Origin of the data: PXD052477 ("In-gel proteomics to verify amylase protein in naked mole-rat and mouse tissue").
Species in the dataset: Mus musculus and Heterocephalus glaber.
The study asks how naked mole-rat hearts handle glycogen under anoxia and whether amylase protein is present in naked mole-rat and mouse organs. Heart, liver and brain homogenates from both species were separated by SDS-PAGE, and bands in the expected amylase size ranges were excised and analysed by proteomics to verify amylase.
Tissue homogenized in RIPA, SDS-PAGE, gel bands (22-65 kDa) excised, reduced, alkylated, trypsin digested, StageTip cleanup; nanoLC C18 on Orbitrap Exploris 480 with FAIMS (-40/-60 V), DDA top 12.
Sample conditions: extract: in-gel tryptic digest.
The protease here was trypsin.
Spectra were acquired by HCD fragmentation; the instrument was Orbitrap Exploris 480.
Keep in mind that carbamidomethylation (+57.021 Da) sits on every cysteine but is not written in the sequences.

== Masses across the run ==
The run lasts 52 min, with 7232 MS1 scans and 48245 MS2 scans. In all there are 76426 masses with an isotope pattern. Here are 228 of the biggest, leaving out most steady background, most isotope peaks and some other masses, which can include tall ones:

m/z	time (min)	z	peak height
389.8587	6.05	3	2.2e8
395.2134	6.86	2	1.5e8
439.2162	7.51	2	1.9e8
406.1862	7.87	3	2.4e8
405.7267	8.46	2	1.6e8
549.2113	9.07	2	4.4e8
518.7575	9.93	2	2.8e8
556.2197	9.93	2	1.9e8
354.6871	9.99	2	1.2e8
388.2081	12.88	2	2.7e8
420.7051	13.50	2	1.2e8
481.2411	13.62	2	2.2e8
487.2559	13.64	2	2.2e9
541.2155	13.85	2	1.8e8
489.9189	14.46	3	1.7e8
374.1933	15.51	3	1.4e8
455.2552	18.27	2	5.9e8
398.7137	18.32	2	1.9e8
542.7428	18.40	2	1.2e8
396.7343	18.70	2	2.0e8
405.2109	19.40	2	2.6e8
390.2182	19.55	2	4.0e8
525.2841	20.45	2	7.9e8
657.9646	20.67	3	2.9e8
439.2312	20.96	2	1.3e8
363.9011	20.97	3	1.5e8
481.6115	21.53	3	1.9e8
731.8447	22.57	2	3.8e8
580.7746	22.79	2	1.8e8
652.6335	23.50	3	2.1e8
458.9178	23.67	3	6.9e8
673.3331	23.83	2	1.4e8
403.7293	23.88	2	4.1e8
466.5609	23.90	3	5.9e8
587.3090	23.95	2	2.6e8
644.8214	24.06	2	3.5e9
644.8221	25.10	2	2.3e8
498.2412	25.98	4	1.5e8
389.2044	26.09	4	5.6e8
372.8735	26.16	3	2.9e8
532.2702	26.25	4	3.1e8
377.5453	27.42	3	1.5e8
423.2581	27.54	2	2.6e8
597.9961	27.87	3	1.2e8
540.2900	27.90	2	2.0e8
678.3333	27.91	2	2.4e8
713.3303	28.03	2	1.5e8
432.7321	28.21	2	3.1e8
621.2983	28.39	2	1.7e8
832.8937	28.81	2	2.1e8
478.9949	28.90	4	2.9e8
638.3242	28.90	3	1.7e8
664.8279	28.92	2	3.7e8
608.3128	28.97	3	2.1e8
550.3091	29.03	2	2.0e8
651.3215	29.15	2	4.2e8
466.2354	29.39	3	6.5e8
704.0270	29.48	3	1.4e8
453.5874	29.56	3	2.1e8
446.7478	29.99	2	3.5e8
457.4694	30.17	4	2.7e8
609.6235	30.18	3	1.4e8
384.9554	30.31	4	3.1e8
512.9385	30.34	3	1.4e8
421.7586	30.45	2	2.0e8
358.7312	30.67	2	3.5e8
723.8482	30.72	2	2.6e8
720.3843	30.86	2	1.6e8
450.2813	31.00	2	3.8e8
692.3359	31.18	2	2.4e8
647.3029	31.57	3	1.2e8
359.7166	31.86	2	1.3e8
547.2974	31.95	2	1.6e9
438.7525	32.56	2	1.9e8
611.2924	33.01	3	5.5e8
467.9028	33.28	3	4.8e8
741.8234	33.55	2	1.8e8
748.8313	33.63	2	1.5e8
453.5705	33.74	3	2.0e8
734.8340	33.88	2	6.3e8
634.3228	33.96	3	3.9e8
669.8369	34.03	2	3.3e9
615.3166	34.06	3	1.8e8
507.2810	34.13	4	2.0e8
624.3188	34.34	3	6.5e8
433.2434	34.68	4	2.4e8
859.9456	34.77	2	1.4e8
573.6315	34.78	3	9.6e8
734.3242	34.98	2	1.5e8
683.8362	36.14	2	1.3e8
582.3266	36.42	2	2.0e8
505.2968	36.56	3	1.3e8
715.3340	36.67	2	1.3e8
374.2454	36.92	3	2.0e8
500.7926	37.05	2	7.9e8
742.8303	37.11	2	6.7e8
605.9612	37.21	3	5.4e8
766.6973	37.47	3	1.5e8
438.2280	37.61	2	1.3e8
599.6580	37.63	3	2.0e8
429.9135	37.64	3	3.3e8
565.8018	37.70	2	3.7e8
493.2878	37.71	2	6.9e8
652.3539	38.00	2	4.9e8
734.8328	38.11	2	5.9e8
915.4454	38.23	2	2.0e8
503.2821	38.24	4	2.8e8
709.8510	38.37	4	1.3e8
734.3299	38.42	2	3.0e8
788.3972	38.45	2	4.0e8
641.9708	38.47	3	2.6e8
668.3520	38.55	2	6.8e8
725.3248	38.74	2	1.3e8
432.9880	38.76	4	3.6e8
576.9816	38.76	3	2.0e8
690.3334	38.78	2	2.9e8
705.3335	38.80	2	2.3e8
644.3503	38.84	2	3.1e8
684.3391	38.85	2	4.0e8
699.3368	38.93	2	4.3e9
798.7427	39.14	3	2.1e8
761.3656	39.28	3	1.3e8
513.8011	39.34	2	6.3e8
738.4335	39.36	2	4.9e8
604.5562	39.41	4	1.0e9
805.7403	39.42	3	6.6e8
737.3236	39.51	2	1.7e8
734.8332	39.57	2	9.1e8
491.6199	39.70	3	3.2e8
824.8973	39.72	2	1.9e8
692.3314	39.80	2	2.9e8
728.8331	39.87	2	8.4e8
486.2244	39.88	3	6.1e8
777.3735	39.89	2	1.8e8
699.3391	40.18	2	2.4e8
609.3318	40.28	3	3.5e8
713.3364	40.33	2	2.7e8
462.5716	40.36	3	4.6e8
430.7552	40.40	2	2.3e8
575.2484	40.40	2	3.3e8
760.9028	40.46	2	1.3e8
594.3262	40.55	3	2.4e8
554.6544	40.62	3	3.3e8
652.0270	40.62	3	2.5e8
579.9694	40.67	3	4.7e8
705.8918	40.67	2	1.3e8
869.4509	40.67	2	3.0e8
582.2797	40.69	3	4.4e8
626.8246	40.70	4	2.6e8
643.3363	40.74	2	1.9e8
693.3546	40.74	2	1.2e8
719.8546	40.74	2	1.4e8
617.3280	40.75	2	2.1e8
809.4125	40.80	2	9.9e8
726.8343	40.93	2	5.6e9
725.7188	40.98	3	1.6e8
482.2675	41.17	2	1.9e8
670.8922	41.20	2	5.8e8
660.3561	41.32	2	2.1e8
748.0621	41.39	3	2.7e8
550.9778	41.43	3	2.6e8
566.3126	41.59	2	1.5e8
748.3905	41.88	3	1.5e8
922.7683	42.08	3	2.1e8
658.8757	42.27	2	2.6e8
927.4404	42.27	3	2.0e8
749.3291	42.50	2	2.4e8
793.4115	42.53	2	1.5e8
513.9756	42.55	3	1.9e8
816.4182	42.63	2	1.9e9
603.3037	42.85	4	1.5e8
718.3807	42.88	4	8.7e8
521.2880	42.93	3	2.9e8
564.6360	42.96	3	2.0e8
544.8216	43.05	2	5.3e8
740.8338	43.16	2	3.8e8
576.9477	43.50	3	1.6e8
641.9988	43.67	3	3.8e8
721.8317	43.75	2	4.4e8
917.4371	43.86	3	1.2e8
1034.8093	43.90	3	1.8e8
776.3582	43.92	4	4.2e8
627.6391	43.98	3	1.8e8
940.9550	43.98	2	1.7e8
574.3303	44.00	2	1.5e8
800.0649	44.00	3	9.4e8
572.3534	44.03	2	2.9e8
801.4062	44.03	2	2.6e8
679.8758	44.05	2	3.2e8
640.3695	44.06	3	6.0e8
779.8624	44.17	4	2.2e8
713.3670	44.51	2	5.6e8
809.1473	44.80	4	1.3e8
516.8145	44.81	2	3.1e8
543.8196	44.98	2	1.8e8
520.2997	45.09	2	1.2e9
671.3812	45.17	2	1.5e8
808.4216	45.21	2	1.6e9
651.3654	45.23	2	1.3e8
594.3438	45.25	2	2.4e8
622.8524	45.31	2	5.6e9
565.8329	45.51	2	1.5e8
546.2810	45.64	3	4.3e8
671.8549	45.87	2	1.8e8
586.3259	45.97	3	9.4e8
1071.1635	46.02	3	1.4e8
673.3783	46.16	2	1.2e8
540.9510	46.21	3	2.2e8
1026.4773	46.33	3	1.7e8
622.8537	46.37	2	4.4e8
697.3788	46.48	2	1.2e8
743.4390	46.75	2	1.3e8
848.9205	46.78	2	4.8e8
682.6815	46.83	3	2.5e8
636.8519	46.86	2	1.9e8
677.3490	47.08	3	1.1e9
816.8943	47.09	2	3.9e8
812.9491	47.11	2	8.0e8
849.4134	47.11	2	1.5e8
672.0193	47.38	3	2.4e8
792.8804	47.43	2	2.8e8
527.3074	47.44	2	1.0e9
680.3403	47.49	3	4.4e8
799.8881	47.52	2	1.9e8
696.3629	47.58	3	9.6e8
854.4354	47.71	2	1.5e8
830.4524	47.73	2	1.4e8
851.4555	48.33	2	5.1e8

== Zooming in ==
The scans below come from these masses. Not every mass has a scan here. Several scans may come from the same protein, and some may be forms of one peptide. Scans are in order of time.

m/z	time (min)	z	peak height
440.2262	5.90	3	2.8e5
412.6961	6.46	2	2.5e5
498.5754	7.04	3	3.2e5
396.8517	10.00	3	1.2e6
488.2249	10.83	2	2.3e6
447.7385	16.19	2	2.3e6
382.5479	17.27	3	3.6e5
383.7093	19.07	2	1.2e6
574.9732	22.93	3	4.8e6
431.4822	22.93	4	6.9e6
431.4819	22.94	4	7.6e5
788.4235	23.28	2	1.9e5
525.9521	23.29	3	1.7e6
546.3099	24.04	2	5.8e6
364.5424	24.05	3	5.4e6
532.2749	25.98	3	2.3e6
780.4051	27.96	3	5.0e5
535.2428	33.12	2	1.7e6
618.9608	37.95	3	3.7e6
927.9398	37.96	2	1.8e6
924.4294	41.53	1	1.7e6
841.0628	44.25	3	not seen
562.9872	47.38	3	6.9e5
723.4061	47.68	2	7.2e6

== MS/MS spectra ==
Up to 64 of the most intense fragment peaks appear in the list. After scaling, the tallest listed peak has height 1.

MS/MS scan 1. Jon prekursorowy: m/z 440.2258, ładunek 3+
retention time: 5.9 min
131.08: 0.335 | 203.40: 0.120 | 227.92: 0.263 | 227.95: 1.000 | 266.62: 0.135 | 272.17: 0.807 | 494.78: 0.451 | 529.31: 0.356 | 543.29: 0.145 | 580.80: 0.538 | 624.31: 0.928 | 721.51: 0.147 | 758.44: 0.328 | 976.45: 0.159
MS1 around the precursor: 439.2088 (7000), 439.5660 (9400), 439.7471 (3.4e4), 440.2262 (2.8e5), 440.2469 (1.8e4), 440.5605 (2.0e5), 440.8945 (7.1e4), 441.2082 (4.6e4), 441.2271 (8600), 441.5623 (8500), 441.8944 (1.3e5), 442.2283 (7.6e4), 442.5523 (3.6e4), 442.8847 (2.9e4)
Fragment ions:
272.17 y2
529.31 y4
758.44 y6
494.78 y8(2+)
580.80 y10(2+)
624.31 y11(2+)
543.29 y9-H2O(2+)
131.08 a2
Putative IDs: {"ASGDTETKKEPR": 0.99}
From: Tight junction protein 2 (Tjp2, A0AAX6SK31, Heterocephalus glaber)

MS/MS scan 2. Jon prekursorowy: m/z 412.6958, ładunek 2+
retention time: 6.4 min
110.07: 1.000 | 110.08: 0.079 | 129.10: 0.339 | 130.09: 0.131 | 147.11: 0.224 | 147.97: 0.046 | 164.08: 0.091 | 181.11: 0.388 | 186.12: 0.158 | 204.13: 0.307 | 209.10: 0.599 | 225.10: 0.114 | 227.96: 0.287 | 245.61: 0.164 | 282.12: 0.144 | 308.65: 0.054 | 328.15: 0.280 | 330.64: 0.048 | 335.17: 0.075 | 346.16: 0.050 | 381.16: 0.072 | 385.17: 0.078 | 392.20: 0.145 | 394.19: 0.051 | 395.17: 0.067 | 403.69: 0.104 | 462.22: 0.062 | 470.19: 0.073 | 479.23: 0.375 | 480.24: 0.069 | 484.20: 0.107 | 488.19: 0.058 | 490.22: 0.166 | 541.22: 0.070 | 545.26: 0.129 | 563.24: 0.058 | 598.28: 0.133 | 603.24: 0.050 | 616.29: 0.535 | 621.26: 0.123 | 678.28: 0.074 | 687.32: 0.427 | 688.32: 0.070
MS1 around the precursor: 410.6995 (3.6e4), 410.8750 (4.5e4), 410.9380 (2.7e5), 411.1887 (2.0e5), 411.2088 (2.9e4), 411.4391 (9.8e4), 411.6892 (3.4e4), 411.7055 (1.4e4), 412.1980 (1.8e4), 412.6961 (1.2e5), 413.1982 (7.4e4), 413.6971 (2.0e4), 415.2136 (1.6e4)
Fragment ions: no ion series assigned
Putative IDs: not identified

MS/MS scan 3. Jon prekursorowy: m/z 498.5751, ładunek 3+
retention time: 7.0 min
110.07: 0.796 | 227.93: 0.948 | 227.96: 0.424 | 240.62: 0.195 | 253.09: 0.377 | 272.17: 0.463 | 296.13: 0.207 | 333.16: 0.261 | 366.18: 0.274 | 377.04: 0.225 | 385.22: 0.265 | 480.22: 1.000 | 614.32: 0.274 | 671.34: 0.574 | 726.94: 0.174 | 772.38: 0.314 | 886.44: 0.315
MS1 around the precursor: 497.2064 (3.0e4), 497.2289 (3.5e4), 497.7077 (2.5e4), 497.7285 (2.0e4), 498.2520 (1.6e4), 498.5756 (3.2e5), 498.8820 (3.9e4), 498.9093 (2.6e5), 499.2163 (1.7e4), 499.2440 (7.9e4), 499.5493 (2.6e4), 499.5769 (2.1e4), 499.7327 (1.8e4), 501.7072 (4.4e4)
Fragment ions:
385.22 y3
614.32 y5
671.34 y6
772.38 y7
886.44 y9
253.09 b2
366.18 b3
480.22 b4
240.62 b4(2+)
333.16 b6(2+)
296.13 b5-NH3(2+)
110.07 H immonium
Putative IDs: {"HDLNQGGTGTQHTK": 0.99}
From: Abscission/NoCut checkpoint regulator (Zfyve19, A0AAX6PYU2, Heterocephalus glaber)

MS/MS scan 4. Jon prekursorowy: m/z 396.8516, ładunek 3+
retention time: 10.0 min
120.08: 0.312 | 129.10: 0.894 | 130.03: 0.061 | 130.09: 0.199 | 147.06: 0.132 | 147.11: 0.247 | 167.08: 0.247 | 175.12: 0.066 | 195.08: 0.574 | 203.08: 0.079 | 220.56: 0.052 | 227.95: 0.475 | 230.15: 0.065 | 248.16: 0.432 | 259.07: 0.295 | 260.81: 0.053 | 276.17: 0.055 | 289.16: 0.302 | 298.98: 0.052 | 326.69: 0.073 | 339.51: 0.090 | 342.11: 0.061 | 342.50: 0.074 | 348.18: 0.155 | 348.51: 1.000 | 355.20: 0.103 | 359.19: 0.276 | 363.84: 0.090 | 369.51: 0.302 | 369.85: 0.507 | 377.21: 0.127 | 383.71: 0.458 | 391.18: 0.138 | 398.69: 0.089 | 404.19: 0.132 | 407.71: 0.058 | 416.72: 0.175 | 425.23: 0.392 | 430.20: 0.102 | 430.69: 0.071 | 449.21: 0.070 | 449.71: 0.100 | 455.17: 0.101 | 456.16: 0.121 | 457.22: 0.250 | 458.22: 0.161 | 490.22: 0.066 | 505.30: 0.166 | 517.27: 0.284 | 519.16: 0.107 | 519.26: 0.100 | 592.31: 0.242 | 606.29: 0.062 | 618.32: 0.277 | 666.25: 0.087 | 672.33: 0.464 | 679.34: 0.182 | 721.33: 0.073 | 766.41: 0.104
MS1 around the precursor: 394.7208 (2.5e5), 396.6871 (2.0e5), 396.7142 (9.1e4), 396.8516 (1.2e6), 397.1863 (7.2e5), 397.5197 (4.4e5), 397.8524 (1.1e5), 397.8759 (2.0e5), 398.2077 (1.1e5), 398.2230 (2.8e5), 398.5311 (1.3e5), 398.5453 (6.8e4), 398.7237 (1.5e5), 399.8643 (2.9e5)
Fragment ions:
147.11 y1
248.16 y2
377.21 y3
505.30 y4
326.69 y5(2+)
355.20 y6(2+)
766.41 y7
383.71 y7(2+)
457.22 y8(2+)
129.10 y1-H2O
130.09 y1-NH3
230.15 y2-H2O
359.19 y3-H2O
425.23 y8-CH4SO(2+)
259.07 b2-NH3
519.16 b5-H2O
666.25 b6-H2O
391.18 parent-NH3(3+)
120.08 F immonium
Putative IDs: {"QM[+15.9949]M[+15.9949]GGFKETK": 0.99}
From: Protein kinase C and casein kinase substrate in neurons protein 2 (Pacsin2, Q9WVE8, Mus musculus)

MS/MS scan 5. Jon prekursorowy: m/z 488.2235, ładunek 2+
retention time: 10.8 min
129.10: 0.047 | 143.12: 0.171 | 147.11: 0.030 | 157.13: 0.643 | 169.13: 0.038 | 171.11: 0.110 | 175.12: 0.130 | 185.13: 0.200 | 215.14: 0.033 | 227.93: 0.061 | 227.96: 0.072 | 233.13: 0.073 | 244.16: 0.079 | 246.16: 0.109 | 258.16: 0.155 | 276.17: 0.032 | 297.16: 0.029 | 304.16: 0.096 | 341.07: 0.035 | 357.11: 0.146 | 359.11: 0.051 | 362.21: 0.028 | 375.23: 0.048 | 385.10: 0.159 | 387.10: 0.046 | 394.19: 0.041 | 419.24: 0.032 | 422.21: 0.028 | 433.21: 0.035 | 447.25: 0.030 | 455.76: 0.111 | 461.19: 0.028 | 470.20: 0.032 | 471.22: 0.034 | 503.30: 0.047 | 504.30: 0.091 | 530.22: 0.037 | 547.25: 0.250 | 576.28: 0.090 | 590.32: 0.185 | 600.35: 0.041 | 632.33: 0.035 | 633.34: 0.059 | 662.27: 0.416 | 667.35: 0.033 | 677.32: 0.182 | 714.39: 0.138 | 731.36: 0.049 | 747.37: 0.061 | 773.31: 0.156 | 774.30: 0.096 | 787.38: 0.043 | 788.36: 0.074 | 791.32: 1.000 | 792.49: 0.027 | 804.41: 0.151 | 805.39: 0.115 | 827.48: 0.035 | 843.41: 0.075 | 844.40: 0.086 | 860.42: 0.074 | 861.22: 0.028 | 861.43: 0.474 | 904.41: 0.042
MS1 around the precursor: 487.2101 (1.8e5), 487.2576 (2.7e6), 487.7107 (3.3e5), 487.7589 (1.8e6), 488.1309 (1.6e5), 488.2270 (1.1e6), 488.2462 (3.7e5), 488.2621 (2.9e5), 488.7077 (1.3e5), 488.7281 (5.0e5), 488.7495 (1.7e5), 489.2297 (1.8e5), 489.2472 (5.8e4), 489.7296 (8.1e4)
Fragment ions:
175.12 y1
304.16 y2
433.21 y3
547.25 y4
662.27 y5
791.32 y6
904.41 y7
185.13 b2
530.22 y4-NH3
773.31 y6-H2O
774.30 y6-NH3
157.13 a2
Putative IDs: {"ALEDNEER": 0.99}
From: Glutamate decarboxylase 2 (Gad2, A0AAX6RK13, Heterocephalus glaber)

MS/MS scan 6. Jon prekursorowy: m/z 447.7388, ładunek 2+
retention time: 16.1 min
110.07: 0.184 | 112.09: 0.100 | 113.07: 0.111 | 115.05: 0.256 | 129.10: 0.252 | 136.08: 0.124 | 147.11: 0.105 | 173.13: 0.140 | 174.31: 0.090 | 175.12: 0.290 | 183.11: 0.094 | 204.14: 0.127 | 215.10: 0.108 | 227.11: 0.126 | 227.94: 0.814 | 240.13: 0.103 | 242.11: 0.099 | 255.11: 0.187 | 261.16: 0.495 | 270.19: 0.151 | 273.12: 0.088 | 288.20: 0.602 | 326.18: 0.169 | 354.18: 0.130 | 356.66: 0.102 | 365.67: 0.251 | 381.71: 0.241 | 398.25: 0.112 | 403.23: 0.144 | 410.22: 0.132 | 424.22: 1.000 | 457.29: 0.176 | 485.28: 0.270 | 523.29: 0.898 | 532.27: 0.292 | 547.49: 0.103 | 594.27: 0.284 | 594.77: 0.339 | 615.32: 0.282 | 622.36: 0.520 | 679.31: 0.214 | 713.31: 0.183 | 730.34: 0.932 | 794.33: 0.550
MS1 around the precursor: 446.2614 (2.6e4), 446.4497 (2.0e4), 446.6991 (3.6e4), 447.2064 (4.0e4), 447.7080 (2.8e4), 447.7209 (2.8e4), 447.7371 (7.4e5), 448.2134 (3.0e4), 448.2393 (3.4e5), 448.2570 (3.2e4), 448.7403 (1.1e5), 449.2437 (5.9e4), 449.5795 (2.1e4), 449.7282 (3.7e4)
Fragment ions:
147.11 y1
204.14 y2
261.16 y3
424.22 y4
523.29 y5
622.36 y6
115.05 b2
273.12 b4
129.10 y1-H2O
381.71 y8-H2O(2+)
410.22 y9-H2O(2+)
255.11 b4-H2O
354.18 b5-H2O
136.08 Y immonium
Putative IDs: {"GGGTVVYGGK": 0.99}
From: Alpha-aminoadipic semialdehyde dehydrogenase (ALDH7A1, G5BHU2, Heterocephalus glaber)

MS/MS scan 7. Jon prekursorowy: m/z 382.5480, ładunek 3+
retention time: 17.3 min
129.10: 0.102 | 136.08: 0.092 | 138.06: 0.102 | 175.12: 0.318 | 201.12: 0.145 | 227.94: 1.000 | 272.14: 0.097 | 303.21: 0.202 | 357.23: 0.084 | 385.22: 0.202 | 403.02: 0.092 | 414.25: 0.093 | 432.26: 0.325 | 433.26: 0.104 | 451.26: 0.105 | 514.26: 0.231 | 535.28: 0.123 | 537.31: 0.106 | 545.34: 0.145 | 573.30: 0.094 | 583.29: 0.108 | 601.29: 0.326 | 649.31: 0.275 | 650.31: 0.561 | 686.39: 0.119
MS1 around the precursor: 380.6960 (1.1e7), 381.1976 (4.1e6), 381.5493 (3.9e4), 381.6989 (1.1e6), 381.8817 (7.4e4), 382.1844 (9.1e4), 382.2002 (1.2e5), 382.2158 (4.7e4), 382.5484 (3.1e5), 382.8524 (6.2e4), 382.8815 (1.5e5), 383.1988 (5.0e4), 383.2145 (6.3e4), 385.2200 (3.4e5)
Fragment ions:
175.12 y1
303.21 y2
432.26 y3
545.34 y4
272.14 b2
385.22 b3
514.26 b4
601.29 b5
414.25 y3-H2O
583.29 b5-H2O
357.23 a3
573.30 a5
201.12 internal-SL
Putative IDs: {"DRIESLEKR": 0.99}
From: Cell division cycle 5-like protein (Cdc5l, Q6A068, Mus musculus)

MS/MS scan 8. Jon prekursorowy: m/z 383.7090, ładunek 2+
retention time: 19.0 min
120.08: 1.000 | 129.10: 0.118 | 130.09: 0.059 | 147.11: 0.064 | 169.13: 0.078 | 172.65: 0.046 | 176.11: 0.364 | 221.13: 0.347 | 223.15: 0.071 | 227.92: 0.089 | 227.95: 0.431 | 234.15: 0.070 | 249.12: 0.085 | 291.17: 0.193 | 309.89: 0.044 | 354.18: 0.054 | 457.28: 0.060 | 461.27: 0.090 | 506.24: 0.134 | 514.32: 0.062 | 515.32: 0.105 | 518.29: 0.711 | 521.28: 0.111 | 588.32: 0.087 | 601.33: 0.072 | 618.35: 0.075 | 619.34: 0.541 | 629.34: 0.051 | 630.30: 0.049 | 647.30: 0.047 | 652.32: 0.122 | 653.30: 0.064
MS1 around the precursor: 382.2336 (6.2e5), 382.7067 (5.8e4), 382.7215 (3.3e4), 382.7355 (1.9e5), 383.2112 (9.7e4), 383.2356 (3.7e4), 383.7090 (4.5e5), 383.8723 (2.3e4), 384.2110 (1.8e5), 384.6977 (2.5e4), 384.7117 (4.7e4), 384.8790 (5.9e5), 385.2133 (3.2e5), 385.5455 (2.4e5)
Fragment ions:
147.11 y1
234.15 y2
291.17 y3
461.27 y5
518.29 y6
619.34 y7
249.12 b2
129.10 y1-H2O
130.09 y1-NH3
601.33 y7-H2O
221.13 a2
120.08 F immonium
Putative IDs: {"FTGGLGSK": 0.99}
From: Glutamate decarboxylase 2 (Gad2, A0AAX6RK13, Heterocephalus glaber)

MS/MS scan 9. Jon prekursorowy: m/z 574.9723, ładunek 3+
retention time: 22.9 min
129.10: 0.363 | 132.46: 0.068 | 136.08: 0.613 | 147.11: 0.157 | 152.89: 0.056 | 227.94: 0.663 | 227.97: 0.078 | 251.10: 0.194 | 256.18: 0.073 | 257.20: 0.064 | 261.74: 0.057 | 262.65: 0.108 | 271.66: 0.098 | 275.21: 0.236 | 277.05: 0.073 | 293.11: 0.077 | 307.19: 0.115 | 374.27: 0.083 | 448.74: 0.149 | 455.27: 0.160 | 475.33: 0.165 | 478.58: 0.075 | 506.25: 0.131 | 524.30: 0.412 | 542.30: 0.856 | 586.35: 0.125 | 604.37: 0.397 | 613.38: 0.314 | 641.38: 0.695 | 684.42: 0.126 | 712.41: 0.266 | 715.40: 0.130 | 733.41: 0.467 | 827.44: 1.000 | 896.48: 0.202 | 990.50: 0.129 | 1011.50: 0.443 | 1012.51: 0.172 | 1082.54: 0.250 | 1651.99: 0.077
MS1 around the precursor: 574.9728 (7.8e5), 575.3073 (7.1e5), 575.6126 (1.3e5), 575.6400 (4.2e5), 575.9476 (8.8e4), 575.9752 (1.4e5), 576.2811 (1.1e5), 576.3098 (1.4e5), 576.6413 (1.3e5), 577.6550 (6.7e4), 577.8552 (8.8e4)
Fragment ions:
147.11 y1
275.21 y2
374.27 y3
475.33 y4
604.37 y5
733.41 y6
896.48 y7
448.74 y7(2+)
1011.50 y8
506.25 y8(2+)
1082.54 y9
256.18 b2
455.27 b4
542.30 b5
271.66 b5(2+)
641.38 b6
712.41 b7
827.44 b8
990.50 b9
129.10 y1-H2O
257.20 y2-H2O
586.35 y5-H2O
715.40 y6-H2O
524.30 b5-H2O
262.65 b5-H2O(2+)
613.38 a6
684.42 a7
293.11 internal-YE
136.08 Y immonium
Putative IDs: {"VRQASVADYEETVKK": 0.99}
From: Alpha-aminoadipic semialdehyde dehydrogenase (ALDH7A1, G5BHU2, Heterocephalus glaber)

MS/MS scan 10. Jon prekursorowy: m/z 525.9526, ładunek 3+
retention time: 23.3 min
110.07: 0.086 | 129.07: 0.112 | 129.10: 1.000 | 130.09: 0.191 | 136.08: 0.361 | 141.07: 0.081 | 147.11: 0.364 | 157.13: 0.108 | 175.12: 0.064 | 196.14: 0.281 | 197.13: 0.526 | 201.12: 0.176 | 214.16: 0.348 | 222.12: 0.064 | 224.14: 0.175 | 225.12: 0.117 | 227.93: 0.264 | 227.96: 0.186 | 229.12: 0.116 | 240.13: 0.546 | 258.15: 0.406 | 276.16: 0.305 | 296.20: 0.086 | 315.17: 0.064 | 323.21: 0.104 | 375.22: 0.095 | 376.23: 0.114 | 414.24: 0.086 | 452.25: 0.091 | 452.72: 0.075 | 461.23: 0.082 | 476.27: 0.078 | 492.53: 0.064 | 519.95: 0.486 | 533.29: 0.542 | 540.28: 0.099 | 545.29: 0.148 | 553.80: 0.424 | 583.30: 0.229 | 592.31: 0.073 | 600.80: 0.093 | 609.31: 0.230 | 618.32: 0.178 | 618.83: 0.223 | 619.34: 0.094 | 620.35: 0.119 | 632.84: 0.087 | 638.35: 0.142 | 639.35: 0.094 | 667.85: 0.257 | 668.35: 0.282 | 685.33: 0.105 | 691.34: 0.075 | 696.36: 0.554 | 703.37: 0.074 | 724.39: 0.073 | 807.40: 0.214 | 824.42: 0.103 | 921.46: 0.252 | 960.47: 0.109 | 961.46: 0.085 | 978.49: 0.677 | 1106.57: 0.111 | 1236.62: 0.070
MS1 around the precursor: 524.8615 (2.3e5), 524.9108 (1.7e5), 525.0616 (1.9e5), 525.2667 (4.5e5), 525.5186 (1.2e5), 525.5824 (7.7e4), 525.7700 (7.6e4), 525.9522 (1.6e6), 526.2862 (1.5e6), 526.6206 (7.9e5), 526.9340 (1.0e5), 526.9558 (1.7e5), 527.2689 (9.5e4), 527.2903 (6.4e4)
Fragment ions:
147.11 y1
276.16 y2
375.22 y3
476.27 y4
533.29 y5
696.36 y6
824.42 y7
921.46 y8
461.23 y8(2+)
978.49 y9
1106.57 y10
553.80 y10(2+)
618.32 y11(2+)
667.85 y12(2+)
724.39 y13(2+)
129.10 y1-H2O
130.09 y1-NH3
258.15 y2-H2O
807.40 y7-NH3
452.72 y8-NH3(2+)
960.47 y9-H2O
961.46 y9-NH3
545.29 y10-NH3(2+)
609.31 y11-H2O(2+)
224.14 b2-H2O
225.12 b2-NH3
323.21 b3-H2O
452.25 b4-H2O
638.35 b6-NH3
592.31 b11-H2O(2+)
214.16 a2
519.95 parent-H2O(3+)
201.12 internal-TV
229.12 internal-VE
315.17 internal-EKG
414.24 internal-VEKG
136.08 Y immonium
618.83 y11(2+) 13C
668.35 y12(2+) 13C
Putative IDs: {"QLVEKGPQYGTVEK": 0.99}
From: Protein kinase C and casein kinase substrate in neurons protein 2 (Pacsin2, Q9WVE8, Mus musculus)

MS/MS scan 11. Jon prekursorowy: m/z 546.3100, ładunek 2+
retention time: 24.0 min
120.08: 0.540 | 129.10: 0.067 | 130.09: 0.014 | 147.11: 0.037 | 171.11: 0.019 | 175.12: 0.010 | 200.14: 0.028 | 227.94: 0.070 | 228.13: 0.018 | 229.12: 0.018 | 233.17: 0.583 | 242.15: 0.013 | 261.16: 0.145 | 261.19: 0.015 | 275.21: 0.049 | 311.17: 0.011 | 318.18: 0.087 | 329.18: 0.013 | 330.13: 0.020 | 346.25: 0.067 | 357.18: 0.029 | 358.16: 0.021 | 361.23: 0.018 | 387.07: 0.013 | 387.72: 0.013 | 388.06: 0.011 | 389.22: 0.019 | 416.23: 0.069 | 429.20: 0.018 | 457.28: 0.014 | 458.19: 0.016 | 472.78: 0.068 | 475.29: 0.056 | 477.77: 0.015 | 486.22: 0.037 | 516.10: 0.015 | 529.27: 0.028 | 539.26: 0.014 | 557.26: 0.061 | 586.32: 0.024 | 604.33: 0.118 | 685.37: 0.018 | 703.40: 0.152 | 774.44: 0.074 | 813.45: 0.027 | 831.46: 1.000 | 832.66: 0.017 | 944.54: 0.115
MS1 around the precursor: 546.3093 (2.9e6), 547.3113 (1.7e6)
Fragment ions:
147.11 y1
275.21 y2
346.25 y3
475.29 y4
604.33 y5
703.40 y6
774.44 y7
387.72 y7(2+)
831.46 y8
416.23 y8(2+)
944.54 y9
472.78 y9(2+)
261.16 b2
318.18 b3
389.22 b4
129.10 y1-H2O
130.09 y1-NH3
457.28 y4-H2O
586.32 y5-H2O
813.45 y8-H2O
233.17 a2
361.23 a4
171.11 internal-LG
200.14 internal-AK
228.13 internal-GAV
229.12 internal-VE
242.15 internal-LGA
311.17 internal-EAK-H2O
329.18 internal-EAK
330.13 internal-EEA
357.18 internal-GAVE
358.16 internal-VEE
429.20 internal-AVEE
120.08 F immonium
Putative IDs: {"FLGAVEEAKK": 0.99}
From: Alpha-aminoadipic semialdehyde dehydrogenase (ALDH7A1, G5BHU2, Heterocephalus glaber)

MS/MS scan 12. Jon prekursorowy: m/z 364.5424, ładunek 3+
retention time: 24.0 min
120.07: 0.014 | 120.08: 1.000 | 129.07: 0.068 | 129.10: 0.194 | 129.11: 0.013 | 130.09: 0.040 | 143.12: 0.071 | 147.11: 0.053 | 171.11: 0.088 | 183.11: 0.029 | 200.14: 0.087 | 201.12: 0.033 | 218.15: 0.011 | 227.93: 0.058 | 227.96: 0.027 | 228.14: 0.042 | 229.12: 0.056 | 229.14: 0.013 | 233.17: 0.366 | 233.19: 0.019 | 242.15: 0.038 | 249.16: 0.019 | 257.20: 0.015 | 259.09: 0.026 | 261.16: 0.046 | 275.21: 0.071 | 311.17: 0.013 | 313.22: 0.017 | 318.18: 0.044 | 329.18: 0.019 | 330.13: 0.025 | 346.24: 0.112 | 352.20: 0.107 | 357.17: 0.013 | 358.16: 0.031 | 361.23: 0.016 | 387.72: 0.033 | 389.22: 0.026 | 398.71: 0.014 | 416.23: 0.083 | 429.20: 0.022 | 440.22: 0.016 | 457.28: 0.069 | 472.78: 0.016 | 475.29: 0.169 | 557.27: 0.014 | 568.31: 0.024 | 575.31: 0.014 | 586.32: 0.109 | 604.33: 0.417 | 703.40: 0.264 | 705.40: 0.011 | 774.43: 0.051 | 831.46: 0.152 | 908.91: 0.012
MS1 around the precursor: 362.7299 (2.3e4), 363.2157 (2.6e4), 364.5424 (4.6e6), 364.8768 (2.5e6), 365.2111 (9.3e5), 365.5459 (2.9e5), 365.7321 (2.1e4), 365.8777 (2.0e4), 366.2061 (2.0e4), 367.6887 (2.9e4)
Same neutral mass as scan 11, in a different charge state and at about the same time. Shared peaks include that scan's y4, y5, y6, y7, y7(2+), y8, y8(2+) and y9(2+).
Fragment ions:
147.11 y1
275.21 y2
346.24 y3
475.29 y4
604.33 y5
703.40 y6
352.20 y6(2+)
774.43 y7
387.72 y7(2+)
831.46 y8
416.23 y8(2+)
472.78 y9(2+)
261.16 b2
318.18 b3
389.22 b4
129.10 y1-H2O
130.09 y1-NH3
257.20 y2-H2O
457.28 y4-H2O
229.14 y4-H2O(2+)
586.32 y5-H2O
233.17 a2
361.23 a4
129.07 internal-GA
143.12 internal-LG-CO
171.11 internal-LG
200.14 internal-AK
201.12 internal-VE-CO
228.14 internal-GAV
229.12 internal-VE
242.15 internal-LGA
259.09 internal-EE
311.17 internal-EAK-H2O
329.18 internal-EAK
330.13 internal-EEA
357.17 internal-GAVE
358.16 internal-VEE
429.20 internal-AVEE
120.08 F immonium
Putative IDs: {"FLGAVEEAKK": 0.99}
From: Alpha-aminoadipic semialdehyde dehydrogenase (ALDH7A1, G5BHU2, Heterocephalus glaber)

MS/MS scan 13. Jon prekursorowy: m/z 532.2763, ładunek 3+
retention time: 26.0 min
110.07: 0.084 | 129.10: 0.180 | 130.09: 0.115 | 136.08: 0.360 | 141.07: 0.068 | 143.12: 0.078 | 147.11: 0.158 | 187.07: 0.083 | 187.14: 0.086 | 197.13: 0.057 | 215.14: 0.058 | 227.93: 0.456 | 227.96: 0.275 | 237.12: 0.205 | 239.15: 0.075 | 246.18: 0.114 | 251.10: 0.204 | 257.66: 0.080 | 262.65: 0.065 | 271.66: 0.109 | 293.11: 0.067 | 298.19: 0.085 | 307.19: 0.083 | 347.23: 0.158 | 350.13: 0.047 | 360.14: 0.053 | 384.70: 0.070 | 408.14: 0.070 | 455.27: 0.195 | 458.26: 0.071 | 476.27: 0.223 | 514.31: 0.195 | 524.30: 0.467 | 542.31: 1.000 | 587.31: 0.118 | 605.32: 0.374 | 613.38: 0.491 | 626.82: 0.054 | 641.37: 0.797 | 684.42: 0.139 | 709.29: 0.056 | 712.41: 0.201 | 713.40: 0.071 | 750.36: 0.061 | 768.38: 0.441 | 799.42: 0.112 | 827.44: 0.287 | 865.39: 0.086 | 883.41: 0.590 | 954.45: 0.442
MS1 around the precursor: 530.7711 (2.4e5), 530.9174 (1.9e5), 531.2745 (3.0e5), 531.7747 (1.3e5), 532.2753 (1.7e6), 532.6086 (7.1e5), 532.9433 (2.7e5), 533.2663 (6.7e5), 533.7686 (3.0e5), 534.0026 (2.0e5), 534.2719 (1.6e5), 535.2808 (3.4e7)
Relative to scan 9, this peptide measures about 128.09 Da lighter. Shared peaks include scan 9's b4, b5, b5(2+), b6, b7, b8 and y1. Moved by the same mass, divided by the ion's charge: scan 9's y3 to 246.18 (y2 here), y5 to 476.27 (y4 here), y6 to 605.32 (y5 here), y7 to 768.38 (y6 here), y7(2+) to 384.70 (y6(2+) here).
Fragment ions:
147.11 y1
246.18 y2
347.23 y3
476.27 y4
605.32 y5
768.38 y6
384.70 y6(2+)
883.41 y7
954.45 y8
455.27 b4
542.31 b5
271.66 b5(2+)
641.37 b6
712.41 b7
827.44 b8
129.10 y1-H2O
130.09 y1-NH3
458.26 y4-H2O
587.31 y5-H2O
750.36 y6-H2O
239.15 b2-NH3
524.30 b5-H2O
262.65 b5-H2O(2+)
514.31 a5
613.38 a6
684.42 a7
187.07 internal-AD
293.11 internal-YE
360.14 internal-EET
408.14 internal-DYE
136.08 Y immonium
Putative IDs: {"VRQASVADYEETVK": 0.99}
From: Alpha-aminoadipic semialdehyde dehydrogenase (ALDH7A1, G5BHU2, Heterocephalus glaber)

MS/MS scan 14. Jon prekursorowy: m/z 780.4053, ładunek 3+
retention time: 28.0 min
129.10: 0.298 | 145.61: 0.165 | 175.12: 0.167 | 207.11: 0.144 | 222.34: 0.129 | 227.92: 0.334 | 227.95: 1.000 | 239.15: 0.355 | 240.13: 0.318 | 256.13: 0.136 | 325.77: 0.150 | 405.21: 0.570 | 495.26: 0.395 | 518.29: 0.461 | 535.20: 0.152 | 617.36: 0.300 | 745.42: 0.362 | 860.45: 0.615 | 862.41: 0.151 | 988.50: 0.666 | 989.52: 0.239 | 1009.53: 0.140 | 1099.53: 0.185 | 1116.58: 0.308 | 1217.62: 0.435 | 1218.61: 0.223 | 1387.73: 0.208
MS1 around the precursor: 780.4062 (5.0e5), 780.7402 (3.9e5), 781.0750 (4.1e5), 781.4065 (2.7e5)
Fragment ions:
175.12 y1
405.21 y3
518.29 y4
617.36 y5
745.42 y6
860.45 y7
988.50 y8
1116.58 y9
1217.62 y10
1387.73 y12
1099.53 y9-NH3
239.15 b2-H2O
240.13 b2-NH3
495.26 b5-NH3
1009.53 b19-H2O(2+)
256.13 internal-PSA
Putative IDs: {"QKPSAPQSQGLTQQDQVITER": 0.99}
From: Abscission/NoCut checkpoint regulator (Zfyve19, A0AAX6PYU2, Heterocephalus glaber)

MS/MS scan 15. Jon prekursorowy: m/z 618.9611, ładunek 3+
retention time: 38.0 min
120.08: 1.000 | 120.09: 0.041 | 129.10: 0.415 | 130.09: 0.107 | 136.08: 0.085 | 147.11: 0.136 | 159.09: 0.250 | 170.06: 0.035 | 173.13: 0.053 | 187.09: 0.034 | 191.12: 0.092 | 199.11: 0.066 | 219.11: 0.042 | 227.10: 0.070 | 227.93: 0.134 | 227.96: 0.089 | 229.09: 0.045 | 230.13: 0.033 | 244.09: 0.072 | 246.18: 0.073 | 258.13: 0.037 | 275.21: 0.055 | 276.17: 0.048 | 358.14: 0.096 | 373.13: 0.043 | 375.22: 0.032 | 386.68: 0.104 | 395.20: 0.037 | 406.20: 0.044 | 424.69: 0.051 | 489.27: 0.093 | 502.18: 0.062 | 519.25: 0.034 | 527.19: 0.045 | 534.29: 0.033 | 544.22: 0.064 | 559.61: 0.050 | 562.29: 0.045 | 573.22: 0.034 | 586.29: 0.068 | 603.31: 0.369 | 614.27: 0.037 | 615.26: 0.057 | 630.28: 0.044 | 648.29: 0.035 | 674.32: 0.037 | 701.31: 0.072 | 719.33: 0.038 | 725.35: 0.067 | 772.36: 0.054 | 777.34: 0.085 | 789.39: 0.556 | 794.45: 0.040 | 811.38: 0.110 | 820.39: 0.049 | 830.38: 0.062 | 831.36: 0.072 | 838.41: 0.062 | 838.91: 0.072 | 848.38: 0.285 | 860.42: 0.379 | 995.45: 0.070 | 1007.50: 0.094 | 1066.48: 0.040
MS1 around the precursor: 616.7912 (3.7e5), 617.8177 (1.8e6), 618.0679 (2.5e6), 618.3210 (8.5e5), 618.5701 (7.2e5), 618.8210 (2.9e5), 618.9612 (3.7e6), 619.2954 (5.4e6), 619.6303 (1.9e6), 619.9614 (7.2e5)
Fragment ions:
147.11 y1
246.18 y2
375.22 y3
489.27 y4
603.31 y5
789.39 y6
395.20 y6(2+)
860.42 y7
1007.50 y8
276.17 b2
519.25 b4
648.29 b5
777.34 b6
848.38 b7
424.69 b7(2+)
995.45 b8
1066.48 b9
129.10 y1-H2O
130.09 y1-NH3
586.29 y5-NH3
772.36 y6-NH3
386.68 y6-NH3(2+)
630.28 b5-H2O
830.38 b7-H2O
831.36 b7-NH3
191.12 internal-AF-CO
219.11 internal-AF
229.09 internal-NN
230.13 internal-AW-CO
244.09 internal-NE
258.13 internal-AW
358.14 internal-NNE
373.13 internal-NEE
544.22 internal-WNNE
120.08 F immonium
159.09 W immonium
Putative IDs: {"FKNEEEAFAWNNEVK": 0.99}
From: Alpha-aminoadipic semialdehyde dehydrogenase (ALDH7A1, G5BHU2, Heterocephalus glaber)

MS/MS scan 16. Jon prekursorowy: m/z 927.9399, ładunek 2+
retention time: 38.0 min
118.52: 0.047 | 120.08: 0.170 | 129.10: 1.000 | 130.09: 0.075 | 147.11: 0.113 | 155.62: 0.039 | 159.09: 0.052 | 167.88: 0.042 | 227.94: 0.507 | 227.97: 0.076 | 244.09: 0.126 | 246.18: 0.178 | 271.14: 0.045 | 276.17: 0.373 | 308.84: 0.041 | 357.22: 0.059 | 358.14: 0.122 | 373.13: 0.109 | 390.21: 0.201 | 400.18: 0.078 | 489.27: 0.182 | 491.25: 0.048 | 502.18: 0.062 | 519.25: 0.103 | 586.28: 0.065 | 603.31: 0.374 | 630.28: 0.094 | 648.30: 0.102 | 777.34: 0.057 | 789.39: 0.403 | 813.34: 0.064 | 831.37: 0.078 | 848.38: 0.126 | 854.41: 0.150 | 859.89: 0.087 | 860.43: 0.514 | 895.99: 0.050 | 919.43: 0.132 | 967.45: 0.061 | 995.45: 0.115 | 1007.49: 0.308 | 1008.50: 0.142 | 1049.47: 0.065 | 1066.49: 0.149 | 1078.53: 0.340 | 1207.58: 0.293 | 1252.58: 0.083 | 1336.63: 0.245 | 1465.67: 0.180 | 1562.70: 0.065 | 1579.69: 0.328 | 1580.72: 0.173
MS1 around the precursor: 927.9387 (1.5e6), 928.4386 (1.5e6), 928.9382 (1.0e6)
Same neutral mass as scan 15, at another charge and at about the same time. Shared peaks include that scan's b9, y1, y2, y4, y5, y6, y7 and y8.
Fragment ions:
147.11 y1
246.18 y2
489.27 y4
603.31 y5
789.39 y6
860.43 y7
1007.49 y8
1078.53 y9
1207.58 y10
1336.63 y11
1465.67 y12
1579.69 y13
854.41 y14(2+)
276.17 b2
390.21 b3
519.25 b4
648.30 b5
777.34 b6
848.38 b7
995.45 b8
1066.49 b9
1252.58 b10
129.10 y1-H2O
130.09 y1-NH3
357.22 y3-H2O
586.28 y5-NH3
1562.70 y13-NH3
630.28 b5-H2O
1049.47 b9-NH3
967.45 a8
919.43 parent-NH3(2+)
244.09 internal-NE
358.14 internal-NNE
373.13 internal-NEE
502.18 internal-NEEE
120.08 F immonium
159.09 W immonium
Putative IDs: {"FKNEEEAFAWNNEVK": 0.99}
From: Alpha-aminoadipic semialdehyde dehydrogenase (ALDH7A1, G5BHU2, Heterocephalus glaber)

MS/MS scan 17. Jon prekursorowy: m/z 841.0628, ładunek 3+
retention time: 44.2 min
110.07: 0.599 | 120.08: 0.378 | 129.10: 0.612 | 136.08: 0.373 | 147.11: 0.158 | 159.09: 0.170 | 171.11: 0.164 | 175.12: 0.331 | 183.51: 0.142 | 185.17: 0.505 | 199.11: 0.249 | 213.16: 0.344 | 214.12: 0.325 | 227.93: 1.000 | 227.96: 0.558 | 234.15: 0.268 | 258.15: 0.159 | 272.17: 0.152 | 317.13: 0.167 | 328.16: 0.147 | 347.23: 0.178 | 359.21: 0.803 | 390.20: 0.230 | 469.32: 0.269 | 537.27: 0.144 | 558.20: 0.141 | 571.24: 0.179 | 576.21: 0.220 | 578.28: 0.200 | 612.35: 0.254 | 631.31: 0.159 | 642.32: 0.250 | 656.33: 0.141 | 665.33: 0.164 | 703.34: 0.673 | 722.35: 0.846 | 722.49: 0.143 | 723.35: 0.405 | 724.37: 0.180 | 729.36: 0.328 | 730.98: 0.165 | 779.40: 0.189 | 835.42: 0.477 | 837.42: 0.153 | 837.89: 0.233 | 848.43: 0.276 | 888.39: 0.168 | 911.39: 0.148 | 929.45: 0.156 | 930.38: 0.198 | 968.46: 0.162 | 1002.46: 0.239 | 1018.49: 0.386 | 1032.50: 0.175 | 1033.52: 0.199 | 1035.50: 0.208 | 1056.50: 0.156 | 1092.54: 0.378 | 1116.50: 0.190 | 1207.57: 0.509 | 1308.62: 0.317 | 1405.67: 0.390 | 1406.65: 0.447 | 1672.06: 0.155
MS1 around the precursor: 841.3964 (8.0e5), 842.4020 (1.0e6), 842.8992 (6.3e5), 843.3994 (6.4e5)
Fragment ions:
147.11 y1
390.20 y4
537.27 y5
665.33 y7
722.35 y8
835.42 y9
1035.50 y11
1092.54 y12
1207.57 y13
1308.62 y14
1405.67 y15
703.34 y15(2+)
576.21 b6
888.39 b9
129.10 y1-H2O
258.15 y2-H2O
1018.49 y11-NH3
558.20 b6-H2O
328.16 internal-NVN
571.24 internal-PTN[+0.9840]GAE
120.08 F immonium
Putative IDs: {"GSDCGVVNVNIPTN[+0.9840]GAEIGGAFGGEK at M+1": 0.90}
From: Alpha-aminoadipic semialdehyde dehydrogenase (ALDH7A1, G5BHU2, Heterocephalus glaber)

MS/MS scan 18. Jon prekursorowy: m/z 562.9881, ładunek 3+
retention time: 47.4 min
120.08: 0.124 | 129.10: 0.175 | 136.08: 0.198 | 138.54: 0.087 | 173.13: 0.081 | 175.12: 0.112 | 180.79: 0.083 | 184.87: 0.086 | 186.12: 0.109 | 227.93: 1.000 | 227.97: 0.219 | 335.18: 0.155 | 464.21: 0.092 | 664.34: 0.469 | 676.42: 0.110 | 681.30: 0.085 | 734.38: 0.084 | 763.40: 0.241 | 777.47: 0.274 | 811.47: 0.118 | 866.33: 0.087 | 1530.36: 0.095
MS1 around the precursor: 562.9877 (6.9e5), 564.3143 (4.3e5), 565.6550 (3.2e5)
Fragment ions:
335.18 y3
464.21 y4
664.34 y6
763.40 y7
811.47 b8
129.10 y1-H2O
186.12 y2-H2O
Putative IDs: {"EKIGVLGNLVSLEMGK": 0.90}
From: Alpha-aminoadipic semialdehyde dehydrogenase (ALDH7A1, G5BHU2, Heterocephalus glaber)

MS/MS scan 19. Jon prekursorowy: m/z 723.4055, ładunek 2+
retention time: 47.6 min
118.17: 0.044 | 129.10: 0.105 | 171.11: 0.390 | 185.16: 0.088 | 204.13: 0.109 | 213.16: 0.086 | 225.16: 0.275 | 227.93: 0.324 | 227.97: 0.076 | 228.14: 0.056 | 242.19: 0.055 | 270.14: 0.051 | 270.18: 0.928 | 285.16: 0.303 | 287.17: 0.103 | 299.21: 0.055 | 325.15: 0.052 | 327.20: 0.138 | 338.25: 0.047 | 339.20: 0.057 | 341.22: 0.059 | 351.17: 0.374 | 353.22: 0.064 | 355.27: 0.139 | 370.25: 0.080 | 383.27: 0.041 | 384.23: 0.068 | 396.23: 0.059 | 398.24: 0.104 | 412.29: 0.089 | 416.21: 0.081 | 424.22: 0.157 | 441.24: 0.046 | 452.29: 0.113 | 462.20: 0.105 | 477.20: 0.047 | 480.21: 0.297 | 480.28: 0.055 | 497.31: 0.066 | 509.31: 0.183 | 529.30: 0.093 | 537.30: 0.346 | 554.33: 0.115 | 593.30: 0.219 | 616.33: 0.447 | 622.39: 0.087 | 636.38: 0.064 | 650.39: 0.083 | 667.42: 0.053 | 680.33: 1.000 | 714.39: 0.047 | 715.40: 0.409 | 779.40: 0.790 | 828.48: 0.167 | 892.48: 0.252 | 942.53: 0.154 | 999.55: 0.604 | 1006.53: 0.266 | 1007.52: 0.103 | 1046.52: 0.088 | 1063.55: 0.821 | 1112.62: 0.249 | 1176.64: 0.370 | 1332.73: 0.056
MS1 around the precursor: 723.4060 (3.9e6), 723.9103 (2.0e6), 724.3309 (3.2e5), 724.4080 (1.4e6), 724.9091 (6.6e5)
Fragment ions:
204.13 y2
351.17 y3
480.21 y4
593.30 y5
680.33 y6
779.40 y7
892.48 y8
1006.53 y9
1063.55 y10
1176.64 y11
1332.73 y13
171.11 b2
270.18 b3
383.27 b4
554.33 b6
667.42 b7
129.10 y1-H2O
287.17 y3-CH4SO
416.21 y4-CH4SO
462.20 y4-H2O
529.30 y5-CH4SO
616.33 y6-CH4SO
715.40 y7-CH4SO
828.48 y8-CH4SO
942.53 y9-CH4SO
999.55 y10-CH4SO
1046.52 y10-NH3
537.30 b6-NH3
650.39 b7-NH3
242.19 a3
355.27 a4
185.16 internal-VL-CO
213.16 internal-VL
228.14 internal-NL
285.16 internal-LGN
327.20 internal-NLV
384.23 internal-VLGN
398.24 internal-LGNL
477.20 internal-SLEM[+15.9949]
Putative IDs: {"IGVLGNLVSLEM[+15.9949]GK": 0.99}
From: Alpha-aminoadipic semialdehyde dehydrogenase (ALDH7A1, G5BHU2, Heterocephalus glaber)

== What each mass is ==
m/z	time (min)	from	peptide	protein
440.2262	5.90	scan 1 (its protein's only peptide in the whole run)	ASGDTETKKEPR	Tjp2 (rests on one peptide)
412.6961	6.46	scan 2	unassigned	-
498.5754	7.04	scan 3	HDLNQGGTGTQHTK	Zfyve19
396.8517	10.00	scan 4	QM[+15.9949]M[+15.9949]GGFKETK	Pacsin2
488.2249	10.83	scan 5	ALEDNEER	Gad2
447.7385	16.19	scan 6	GGGTVVYGGK	ALDH7A1
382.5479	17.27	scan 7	DRIESLEKR	Cdc5l
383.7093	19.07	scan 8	FTGGLGSK	Gad2
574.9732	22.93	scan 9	VRQASVADYEETVKK	ALDH7A1
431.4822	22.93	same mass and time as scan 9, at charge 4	VRQASVADYEETVKK	ALDH7A1
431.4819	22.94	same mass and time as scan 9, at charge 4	VRQASVADYEETVKK	ALDH7A1
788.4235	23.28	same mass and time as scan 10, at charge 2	QLVEKGPQYGTVEK	Pacsin2
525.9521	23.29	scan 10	QLVEKGPQYGTVEK	Pacsin2
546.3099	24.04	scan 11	FLGAVEEAKK	ALDH7A1
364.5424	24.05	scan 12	FLGAVEEAKK	ALDH7A1
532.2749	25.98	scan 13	VRQASVADYEETVK	ALDH7A1
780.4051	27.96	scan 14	QKPSAPQSQGLTQQDQVITER	Zfyve19
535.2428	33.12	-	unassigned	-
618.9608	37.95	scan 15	FKNEEEAFAWNNEVK	ALDH7A1
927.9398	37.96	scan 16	FKNEEEAFAWNNEVK	ALDH7A1
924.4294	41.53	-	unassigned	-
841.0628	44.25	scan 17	GSDCGVVNVNIPTN[+0.9840]GAEIGGAFGGEK at M+1	ALDH7A1
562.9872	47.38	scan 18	EKIGVLGNLVSLEMGK	ALDH7A1
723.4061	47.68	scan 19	IGVLGNLVSLEM[+15.9949]GK	ALDH7A1

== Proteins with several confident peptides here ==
- Scans 3 and 14: 2 peptides of Abscission/NoCut checkpoint regulator (Zfyve19, A0AAX6PYU2, Heterocephalus glaber). These scans cover residues 86-106 and 208-221 of its 429 residues.
- Scans 4 and 10: 2 peptides of Protein kinase C and casein kinase substrate in neurons protein 2 (Pacsin2, Q9WVE8, Mus musculus). These scans cover residues 68-81 and 123-132 of its 486 residues.
- Scans 5 and 8: 2 peptides of Glutamate decarboxylase 2 (Gad2, A0AAX6RK13, Heterocephalus glaber). These scans cover residues 36-43 and 519-526 of its 590 residues.
- Scans 6, 9, 11, 12, 13, 15, 16, 17, 18 and 19: 8 peptides of Alpha-aminoadipic semialdehyde dehydrogenase (ALDH7A1, G5BHU2, Heterocephalus glaber). These scans cover residues 80-94, 123-138, 381-400, 438-452 and 475-500 of its 539 residues.